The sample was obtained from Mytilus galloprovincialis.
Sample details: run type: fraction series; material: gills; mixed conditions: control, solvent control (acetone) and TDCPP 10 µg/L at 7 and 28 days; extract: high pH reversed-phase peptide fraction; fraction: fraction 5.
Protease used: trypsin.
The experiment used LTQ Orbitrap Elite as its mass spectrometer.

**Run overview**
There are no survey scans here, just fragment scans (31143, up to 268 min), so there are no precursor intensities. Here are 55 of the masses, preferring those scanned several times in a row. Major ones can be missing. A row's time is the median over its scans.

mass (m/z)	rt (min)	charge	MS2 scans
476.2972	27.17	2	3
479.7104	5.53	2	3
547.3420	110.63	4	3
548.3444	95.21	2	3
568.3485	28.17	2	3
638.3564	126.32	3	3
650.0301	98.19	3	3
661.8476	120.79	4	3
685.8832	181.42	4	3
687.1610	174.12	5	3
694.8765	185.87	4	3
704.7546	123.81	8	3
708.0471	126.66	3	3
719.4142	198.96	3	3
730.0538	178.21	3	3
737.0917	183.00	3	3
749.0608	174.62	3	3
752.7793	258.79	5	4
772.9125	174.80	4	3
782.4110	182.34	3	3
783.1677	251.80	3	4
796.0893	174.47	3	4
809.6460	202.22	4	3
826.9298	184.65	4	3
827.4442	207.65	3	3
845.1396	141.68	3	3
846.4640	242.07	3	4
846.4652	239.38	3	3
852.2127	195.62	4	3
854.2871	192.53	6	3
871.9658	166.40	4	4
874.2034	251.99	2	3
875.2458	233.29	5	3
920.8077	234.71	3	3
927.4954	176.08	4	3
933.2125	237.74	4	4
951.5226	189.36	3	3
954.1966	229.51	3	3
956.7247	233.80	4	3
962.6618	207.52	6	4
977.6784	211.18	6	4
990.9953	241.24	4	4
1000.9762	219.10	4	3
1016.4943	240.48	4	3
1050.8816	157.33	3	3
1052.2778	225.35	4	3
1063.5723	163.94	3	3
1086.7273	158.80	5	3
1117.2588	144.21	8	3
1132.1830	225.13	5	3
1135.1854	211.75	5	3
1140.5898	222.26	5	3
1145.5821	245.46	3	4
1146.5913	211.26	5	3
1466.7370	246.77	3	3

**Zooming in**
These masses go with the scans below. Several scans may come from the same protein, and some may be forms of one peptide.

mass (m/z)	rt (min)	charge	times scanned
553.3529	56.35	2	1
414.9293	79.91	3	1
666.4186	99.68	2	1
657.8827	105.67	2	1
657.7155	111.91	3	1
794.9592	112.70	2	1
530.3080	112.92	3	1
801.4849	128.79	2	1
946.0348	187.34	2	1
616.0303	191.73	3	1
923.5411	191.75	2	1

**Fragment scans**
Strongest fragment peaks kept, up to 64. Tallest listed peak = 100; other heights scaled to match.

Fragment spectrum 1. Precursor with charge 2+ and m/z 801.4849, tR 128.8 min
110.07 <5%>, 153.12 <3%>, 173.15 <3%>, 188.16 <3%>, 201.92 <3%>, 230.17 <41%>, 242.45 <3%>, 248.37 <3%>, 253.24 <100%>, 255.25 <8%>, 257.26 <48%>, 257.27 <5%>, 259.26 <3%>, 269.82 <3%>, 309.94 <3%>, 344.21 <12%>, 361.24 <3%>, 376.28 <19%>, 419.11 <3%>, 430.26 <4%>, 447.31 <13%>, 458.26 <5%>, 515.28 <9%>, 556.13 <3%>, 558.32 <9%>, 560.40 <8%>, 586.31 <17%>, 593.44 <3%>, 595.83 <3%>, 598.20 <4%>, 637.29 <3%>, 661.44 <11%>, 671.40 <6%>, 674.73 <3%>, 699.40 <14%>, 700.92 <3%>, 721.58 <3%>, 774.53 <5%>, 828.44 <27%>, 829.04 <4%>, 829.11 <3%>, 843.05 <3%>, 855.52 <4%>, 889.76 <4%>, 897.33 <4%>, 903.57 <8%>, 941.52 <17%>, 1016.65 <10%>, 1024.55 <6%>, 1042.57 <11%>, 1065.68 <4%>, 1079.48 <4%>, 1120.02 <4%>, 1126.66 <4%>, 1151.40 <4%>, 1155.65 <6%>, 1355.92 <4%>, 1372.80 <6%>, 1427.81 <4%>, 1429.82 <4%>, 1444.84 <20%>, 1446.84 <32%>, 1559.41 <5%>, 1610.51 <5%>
What it could be:
- [TMT6plex]-NNGALELTLAK[TMT6plex]	0.75
Explained peaks:
376.28  y1
447.31  y2
560.40  y3
661.44  y4
774.53  y5
903.57  y6
1016.65  y7
344.21  b1
458.26  b2
515.28  b3
586.31  b4
699.40  b5
828.44  b6
941.52  b7
1042.57  b8
1155.65  b9
1024.55  b8-H2O
430.26  a2
558.32  a4
671.40  a5
230.17  cleaved tag

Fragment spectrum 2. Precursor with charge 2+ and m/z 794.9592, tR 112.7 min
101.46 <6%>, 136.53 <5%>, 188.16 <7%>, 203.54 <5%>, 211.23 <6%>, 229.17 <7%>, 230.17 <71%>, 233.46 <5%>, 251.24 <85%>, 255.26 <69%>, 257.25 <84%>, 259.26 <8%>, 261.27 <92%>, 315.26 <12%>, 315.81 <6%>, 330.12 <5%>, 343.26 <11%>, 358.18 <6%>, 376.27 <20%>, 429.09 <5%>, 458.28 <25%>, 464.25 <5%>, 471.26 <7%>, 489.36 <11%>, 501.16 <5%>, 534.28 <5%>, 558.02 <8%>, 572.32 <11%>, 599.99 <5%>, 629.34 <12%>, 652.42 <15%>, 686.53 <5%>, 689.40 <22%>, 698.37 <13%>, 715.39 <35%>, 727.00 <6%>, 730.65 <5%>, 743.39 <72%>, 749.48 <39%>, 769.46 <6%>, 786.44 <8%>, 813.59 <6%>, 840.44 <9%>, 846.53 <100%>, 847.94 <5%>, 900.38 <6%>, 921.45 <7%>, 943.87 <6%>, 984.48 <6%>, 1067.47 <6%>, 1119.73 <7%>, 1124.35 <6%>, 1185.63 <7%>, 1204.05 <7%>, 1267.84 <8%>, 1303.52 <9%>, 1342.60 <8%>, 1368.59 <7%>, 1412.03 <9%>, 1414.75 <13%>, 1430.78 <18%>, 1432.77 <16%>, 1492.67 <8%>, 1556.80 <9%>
What it could be:
- [TMT6plex]-IDNGNPPYLK[TMT6plex]	0.99
Explained peaks:
376.27  y1
489.36  y2
652.42  y3
749.48  y4
846.53  y5
343.26  b1
458.28  b2
572.32  b3
629.34  b4
743.39  b5
840.44  b6
315.26  a1
715.39  a5
786.44  p-NH3²⁺
358.18  internal PPY
471.26  internal PPYL
230.17  cleaved tag

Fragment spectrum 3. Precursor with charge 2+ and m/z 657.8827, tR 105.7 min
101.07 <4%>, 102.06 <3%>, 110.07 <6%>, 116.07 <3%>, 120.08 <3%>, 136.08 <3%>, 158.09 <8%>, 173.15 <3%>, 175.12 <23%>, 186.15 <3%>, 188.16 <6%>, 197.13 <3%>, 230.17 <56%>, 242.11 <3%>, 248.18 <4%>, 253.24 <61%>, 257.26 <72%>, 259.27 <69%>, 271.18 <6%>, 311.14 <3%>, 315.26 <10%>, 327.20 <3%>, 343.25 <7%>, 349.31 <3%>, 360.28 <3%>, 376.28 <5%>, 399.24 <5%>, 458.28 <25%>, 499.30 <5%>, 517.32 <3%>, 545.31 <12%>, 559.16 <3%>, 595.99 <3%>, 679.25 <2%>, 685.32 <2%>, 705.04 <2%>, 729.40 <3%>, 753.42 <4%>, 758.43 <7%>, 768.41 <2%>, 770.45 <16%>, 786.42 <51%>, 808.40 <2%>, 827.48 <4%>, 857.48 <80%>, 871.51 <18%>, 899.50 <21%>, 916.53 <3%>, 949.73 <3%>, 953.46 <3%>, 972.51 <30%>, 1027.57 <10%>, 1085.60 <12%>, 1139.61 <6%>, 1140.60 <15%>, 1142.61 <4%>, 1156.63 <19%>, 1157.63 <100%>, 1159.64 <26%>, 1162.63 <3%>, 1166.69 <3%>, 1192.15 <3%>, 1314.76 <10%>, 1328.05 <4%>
What it could be:
- [TMT6plex]-LDSPSGIQIR	0.99
Explained peaks:
175.12  y1
770.45  y7
857.48  y8
972.51  y9
343.25  b1
458.28  b2
545.31  b3
729.40  b5
786.42  b6
899.50  b7
1027.57  b8
158.09  y1-NH3
271.18  y2-NH3
399.24  y3-NH3
753.42  y7-NH3
768.41  b6-H2O
315.26  a1
517.32  a3
758.43  a6
871.51  a7
1314.76  p
242.11  internal PSG
101.07  imm(Q)
230.17  cleaved tag

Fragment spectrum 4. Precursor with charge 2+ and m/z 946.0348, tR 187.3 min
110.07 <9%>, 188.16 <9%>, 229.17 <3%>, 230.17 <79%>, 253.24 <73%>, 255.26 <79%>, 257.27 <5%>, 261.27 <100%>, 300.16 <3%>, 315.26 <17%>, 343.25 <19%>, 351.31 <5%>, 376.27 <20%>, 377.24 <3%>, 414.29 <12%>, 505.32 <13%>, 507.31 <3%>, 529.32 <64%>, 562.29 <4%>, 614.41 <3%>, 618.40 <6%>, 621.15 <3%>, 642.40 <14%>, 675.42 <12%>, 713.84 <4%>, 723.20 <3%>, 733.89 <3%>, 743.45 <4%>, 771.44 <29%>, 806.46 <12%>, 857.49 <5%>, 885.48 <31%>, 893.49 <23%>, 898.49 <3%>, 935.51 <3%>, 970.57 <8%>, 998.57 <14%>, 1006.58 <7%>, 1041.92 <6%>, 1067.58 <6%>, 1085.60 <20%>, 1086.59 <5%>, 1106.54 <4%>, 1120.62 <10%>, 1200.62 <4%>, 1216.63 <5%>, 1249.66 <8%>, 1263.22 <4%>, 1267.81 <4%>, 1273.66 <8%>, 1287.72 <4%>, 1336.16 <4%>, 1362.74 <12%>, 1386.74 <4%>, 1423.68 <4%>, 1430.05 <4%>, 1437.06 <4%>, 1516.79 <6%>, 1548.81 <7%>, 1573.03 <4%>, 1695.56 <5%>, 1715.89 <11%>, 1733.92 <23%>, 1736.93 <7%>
What it could be:
- [TMT6plex]-LADLENLSMGLEK[TMT6plex]	0.99
Explained peaks:
376.27  y1
505.32  y2
618.40  y3
675.42  y4
806.46  y5
893.49  y6
1006.58  y7
1120.62  y8
1249.66  y9
1362.74  y10
1548.81  y12
343.25  b1
414.29  b2
529.32  b3
642.40  b4
771.44  b5
885.48  b6
998.57  b7
1085.60  b8
1273.66  b10
1386.74  b11
315.26  a1
614.41  a4
743.45  a5
857.49  a6
970.57  a7
300.16  internal ADL
230.17  cleaved tag

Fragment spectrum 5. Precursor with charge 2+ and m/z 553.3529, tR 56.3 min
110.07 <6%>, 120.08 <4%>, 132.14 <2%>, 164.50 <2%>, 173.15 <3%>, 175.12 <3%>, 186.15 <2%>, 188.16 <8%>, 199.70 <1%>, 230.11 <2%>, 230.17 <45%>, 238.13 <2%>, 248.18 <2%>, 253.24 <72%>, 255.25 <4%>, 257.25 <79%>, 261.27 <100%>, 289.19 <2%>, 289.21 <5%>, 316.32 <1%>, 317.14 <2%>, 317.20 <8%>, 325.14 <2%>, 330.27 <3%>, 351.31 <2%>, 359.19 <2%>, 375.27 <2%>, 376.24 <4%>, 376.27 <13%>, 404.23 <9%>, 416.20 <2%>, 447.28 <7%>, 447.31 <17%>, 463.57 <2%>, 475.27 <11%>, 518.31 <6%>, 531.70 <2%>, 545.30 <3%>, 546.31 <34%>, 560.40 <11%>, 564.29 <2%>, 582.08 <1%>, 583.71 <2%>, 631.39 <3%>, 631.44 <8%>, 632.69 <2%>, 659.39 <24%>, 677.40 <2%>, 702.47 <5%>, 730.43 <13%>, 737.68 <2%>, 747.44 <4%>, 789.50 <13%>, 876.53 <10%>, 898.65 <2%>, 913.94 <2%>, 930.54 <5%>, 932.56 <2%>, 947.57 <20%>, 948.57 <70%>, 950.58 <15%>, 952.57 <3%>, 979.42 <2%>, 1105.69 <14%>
What it could be:
- [TMT6plex]-SSAAIAK[TMT6plex]	0.99
Explained peaks:
376.27  y1
447.31  y2
560.40  y3
631.44  y4
702.47  y5
789.50  y6
317.20  b1
404.23  b2
475.27  b3
546.31  b4
659.39  b5
730.43  b6
289.21  a1
376.24  a2
447.28  a3
518.31  a4
631.39  a5
1105.69  p
230.11  internal SAA
230.17  cleaved tag

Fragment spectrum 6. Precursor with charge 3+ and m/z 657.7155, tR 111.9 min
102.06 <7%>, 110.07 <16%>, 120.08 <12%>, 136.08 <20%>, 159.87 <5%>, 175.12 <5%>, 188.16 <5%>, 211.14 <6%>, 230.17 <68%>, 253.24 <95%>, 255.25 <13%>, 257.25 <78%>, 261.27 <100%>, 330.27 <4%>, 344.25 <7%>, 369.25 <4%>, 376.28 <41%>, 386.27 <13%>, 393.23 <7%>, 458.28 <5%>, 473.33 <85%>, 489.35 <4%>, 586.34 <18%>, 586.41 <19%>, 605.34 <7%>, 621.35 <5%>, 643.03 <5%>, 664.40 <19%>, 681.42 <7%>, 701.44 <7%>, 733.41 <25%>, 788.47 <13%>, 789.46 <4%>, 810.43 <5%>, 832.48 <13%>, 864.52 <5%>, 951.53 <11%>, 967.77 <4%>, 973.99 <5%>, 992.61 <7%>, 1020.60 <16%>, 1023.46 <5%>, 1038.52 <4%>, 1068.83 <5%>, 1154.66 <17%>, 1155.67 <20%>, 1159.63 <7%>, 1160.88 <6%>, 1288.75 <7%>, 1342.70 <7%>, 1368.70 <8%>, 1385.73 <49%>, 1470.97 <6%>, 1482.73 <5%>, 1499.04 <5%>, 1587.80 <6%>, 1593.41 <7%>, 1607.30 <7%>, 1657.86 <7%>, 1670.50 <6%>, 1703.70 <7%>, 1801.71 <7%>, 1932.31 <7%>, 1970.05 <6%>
What it could be:
- [TMT6plex]-RPPTPLEYSDLPK[TMT6plex]	0.99
Explained peaks:
376.28  y1
473.33  y2
586.41  y3
701.44  y4
788.47  y5
951.53  y6
386.27  b1
681.42  b4
1020.60  b7
1385.73  b10
664.40  b4-NH3
1368.70  b10-NH3
992.61  a7
102.06  imm(E)
136.08  imm(Y)
230.17  cleaved tag

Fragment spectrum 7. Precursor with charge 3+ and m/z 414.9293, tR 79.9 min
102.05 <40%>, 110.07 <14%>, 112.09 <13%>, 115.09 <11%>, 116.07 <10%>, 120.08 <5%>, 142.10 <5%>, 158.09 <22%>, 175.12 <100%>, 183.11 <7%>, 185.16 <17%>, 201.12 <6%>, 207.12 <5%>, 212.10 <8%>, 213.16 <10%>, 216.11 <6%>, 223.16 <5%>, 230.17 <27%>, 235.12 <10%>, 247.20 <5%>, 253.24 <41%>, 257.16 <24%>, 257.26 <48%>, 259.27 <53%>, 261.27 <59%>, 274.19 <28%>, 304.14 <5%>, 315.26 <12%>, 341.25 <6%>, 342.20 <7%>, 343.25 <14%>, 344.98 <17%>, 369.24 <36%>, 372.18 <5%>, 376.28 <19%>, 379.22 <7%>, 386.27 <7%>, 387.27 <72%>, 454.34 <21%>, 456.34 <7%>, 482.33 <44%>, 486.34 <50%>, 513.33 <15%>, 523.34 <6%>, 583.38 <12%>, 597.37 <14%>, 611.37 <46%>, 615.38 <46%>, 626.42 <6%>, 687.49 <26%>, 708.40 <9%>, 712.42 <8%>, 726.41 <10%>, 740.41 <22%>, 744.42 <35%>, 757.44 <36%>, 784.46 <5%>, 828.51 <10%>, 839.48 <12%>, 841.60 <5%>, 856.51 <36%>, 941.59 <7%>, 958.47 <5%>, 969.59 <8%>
What it could be:
- [TMT6plex]-RIEEVLVR	0.99
Explained peaks:
175.12  y1
274.19  y2
387.27  y3
486.34  y4
615.38  y5
744.42  y6
386.27  b1
757.44  b4
379.22  b4²⁺
856.51  b5
969.59  b6
158.09  y1-NH3
257.16  y2-NH3
597.37  y5-H2O
726.41  y6-H2O
482.33  b2-NH3
611.37  b3-NH3
740.41  b4-NH3
839.48  b5-NH3
828.51  a5
941.59  a6
185.16  internal VL-CO
213.16  internal VL
342.20  internal EVL
372.18  internal IEE
102.05  imm(E)
112.09  imm(R-NH3)
230.17  cleaved tag

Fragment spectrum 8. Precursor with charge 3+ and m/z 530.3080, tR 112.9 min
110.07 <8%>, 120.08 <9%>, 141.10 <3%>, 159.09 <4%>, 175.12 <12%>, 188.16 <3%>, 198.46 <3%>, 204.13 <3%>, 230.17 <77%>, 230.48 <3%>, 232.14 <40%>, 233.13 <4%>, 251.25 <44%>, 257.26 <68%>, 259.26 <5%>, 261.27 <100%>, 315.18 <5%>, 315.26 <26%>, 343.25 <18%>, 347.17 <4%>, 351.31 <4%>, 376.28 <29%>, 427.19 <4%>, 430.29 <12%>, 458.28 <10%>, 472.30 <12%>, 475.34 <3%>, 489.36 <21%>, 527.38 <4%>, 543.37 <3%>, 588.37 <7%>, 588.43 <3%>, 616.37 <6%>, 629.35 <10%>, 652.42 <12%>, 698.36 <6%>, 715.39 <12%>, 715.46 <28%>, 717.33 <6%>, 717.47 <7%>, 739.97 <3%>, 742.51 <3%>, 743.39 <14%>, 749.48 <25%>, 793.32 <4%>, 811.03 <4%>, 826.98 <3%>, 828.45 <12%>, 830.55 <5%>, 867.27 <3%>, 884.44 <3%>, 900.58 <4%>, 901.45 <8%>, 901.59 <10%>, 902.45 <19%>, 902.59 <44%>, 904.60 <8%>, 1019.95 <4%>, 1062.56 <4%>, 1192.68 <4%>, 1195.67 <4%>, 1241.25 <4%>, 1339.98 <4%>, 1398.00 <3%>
The same neutral mass as scan 2, in a different charge state and at about the same time. Recurring here: that scan's b1, b2, b4, b5, y1, y2, y3 and y4.
What it could be:
- [TMT6plex]-IDNGNPPYLK[TMT6plex]	0.99
Explained peaks:
376.28  y1
489.36  y2
652.42  y3
749.48  y4
343.25  b1
458.28  b2
629.35  b4
743.39  b5
315.26  a1
430.29  a2
715.39  a5
230.17  cleaved tag

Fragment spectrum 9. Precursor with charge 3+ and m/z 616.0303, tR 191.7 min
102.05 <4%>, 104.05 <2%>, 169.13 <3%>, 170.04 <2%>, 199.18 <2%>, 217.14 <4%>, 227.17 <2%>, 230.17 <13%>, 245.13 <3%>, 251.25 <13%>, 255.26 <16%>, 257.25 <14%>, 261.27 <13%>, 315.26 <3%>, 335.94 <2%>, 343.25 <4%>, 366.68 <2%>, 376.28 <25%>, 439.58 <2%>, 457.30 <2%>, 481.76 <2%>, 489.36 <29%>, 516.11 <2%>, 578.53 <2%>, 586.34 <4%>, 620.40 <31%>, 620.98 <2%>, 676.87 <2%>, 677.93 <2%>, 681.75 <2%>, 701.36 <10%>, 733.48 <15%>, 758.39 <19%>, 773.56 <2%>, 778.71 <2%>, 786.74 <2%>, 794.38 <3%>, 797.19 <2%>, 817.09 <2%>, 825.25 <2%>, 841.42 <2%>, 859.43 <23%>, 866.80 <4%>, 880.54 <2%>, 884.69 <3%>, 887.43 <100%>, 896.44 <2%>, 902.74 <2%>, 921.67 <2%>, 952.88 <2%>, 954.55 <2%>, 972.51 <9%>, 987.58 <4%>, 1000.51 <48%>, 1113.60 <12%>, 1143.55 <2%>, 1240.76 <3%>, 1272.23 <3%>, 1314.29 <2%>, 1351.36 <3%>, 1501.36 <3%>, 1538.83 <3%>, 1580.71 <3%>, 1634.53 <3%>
What it could be:
- [TMT6plex]-INEDGELLLMIK[TMT6plex]	0.99
Explained peaks:
376.28  y1
489.36  y2
620.40  y3
733.48  y4
343.25  b1
457.30  b2
586.34  b3
701.36  b4
758.39  b5
887.43  b6
1000.51  b7
1113.60  b8
315.26  a1
859.43  a6
972.51  a7
199.18  internal LL-CO
217.14  internal LM-CO
227.17  internal LL
245.13  internal LM
102.05  imm(E)
104.05  imm(M)
230.17  cleaved tag

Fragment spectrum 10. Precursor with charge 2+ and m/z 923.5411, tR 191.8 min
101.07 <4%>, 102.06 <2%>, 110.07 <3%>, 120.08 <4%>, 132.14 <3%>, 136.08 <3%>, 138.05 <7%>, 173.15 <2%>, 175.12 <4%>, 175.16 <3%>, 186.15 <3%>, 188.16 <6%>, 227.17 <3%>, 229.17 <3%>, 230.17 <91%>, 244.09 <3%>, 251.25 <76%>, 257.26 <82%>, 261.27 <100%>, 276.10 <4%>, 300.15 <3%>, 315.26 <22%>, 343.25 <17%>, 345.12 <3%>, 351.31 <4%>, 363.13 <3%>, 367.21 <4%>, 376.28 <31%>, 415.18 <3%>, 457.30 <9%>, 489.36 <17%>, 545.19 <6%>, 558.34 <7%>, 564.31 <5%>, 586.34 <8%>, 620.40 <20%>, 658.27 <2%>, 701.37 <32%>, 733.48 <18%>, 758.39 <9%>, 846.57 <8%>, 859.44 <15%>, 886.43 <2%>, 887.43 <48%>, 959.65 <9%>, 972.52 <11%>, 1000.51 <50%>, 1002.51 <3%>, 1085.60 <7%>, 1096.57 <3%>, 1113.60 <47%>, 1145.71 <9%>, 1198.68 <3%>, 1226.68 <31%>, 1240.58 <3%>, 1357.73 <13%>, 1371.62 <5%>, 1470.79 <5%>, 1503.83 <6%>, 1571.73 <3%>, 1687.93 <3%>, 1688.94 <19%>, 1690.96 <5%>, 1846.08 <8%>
Same neutral mass as scan 9, at another charge and at about the same time. The peaks in common include that scan's b5, b6, b7, b8, y1, y2, y3 and y4.
What it could be:
- [TMT6plex]-INEDGELLLMIK[TMT6plex]	0.99
Explained peaks:
376.28  y1
489.36  y2
620.40  y3
733.48  y4
846.57  y5
959.65  y6
1145.71  y8
1503.83  y11
343.25  b1
457.30  b2
586.34  b3
701.37  b4
758.39  b5
887.43  b6
1000.51  b7
1113.60  b8
1226.68  b9
1357.73  b10
1096.57  b8-NH3
315.26  a1
558.34  a3
859.44  a6
972.52  a7
1085.60  a8
1198.68  a9
1846.08  p
227.17  internal LL
244.09  internal NE
300.15  internal GEL
415.18  internal DGEL
102.06  imm(E)
230.17  cleaved tag

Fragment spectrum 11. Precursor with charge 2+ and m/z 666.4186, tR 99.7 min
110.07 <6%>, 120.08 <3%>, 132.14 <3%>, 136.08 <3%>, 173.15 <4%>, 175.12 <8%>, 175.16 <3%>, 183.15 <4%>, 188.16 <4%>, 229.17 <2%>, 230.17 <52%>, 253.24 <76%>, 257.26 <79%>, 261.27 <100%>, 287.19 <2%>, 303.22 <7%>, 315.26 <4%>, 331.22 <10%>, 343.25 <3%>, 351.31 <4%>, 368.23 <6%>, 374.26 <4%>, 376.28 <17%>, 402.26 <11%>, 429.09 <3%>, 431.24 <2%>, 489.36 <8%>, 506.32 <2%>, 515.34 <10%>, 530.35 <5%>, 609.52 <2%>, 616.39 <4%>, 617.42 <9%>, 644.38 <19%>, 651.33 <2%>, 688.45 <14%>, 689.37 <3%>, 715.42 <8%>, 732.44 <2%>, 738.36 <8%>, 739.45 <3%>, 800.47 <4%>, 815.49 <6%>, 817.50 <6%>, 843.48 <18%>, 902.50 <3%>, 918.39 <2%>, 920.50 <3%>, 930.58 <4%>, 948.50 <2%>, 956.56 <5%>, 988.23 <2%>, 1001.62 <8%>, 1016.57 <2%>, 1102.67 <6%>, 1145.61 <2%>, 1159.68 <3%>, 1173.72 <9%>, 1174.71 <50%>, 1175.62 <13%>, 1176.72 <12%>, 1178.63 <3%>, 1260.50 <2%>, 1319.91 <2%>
What it could be:
- [TMT6plex]-TALEAQLK[TMT6plex]	0.99
Explained peaks:
376.28  y1
489.36  y2
617.42  y3
688.45  y4
817.50  y5
930.58  y6
1001.62  y7
331.22  b1
402.26  b2
515.34  b3
644.38  b4
715.42  b5
843.48  b6
956.56  b7
800.47  y5-NH3
303.22  a1
374.26  a2
616.39  a4
815.49  a6
230.17  cleaved tag
Likely co-fragmented peptide: [TMT6plex]-SNYGSPIPLR, charge 2, m/z 666.88; its peaks: y1 175.12, b2 431.24, b4 651.33, b5 738.36, y7 739.45, b7 948.50

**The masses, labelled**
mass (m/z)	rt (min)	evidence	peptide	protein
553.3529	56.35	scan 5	[TMT6plex]-SSAAIAK[TMT6plex]	a variant or close relative of Dynein heavy chain, axonemal (A0A8B6GIW3)
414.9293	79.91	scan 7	[TMT6plex]-RIEEVLVR	Dynein heavy chain, axonemal (A0A8B6GIW3)
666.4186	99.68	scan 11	[TMT6plex]-TALEAQLK[TMT6plex]	Dynein heavy chain, axonemal (A0A8B6GIW3)
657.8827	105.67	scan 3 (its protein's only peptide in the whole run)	[TMT6plex]-LDSPSGIQIR	Dynein heavy chain tail domain-containing protein (A0A8B6FLH4) (rests on one peptide)
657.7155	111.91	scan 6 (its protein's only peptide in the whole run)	[TMT6plex]-RPPTPLEYSDLPK[TMT6plex]	SUMO-activating enzyme subunit (A0A8B6ET84) (rests on one peptide)
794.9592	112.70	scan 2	[TMT6plex]-IDNGNPPYLK[TMT6plex]	Periplasmic divalent cation tolerance protein (A0A8B6HSX7)
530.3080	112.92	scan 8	[TMT6plex]-IDNGNPPYLK[TMT6plex]	Periplasmic divalent cation tolerance protein (A0A8B6HSX7)
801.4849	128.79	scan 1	[TMT6plex]-NNGALELTLAK[TMT6plex] (uncertain)	-
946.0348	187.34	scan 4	[TMT6plex]-LADLENLSMGLEK[TMT6plex]	Dynein heavy chain, axonemal (A0A8B6GIW3)
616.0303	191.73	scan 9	[TMT6plex]-INEDGELLLMIK[TMT6plex]	Periplasmic divalent cation tolerance protein (A0A8B6HSX7)
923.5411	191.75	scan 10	[TMT6plex]-INEDGELLLMIK[TMT6plex]	Periplasmic divalent cation tolerance protein (A0A8B6HSX7)

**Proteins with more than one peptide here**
- Scans 2, 8, 9 and 10: 2 peptides of Periplasmic divalent cation tolerance protein (MGAL_10B025491, A0A8B6HSX7). These scans cover residues 83-94 and 123-132 of its 149 residues.
- Scans 4, 5, 7 and 11: 4 peptides of Dynein heavy chain, axonemal (MGAL_10B085379, A0A8B6GIW3) or of its close relatives.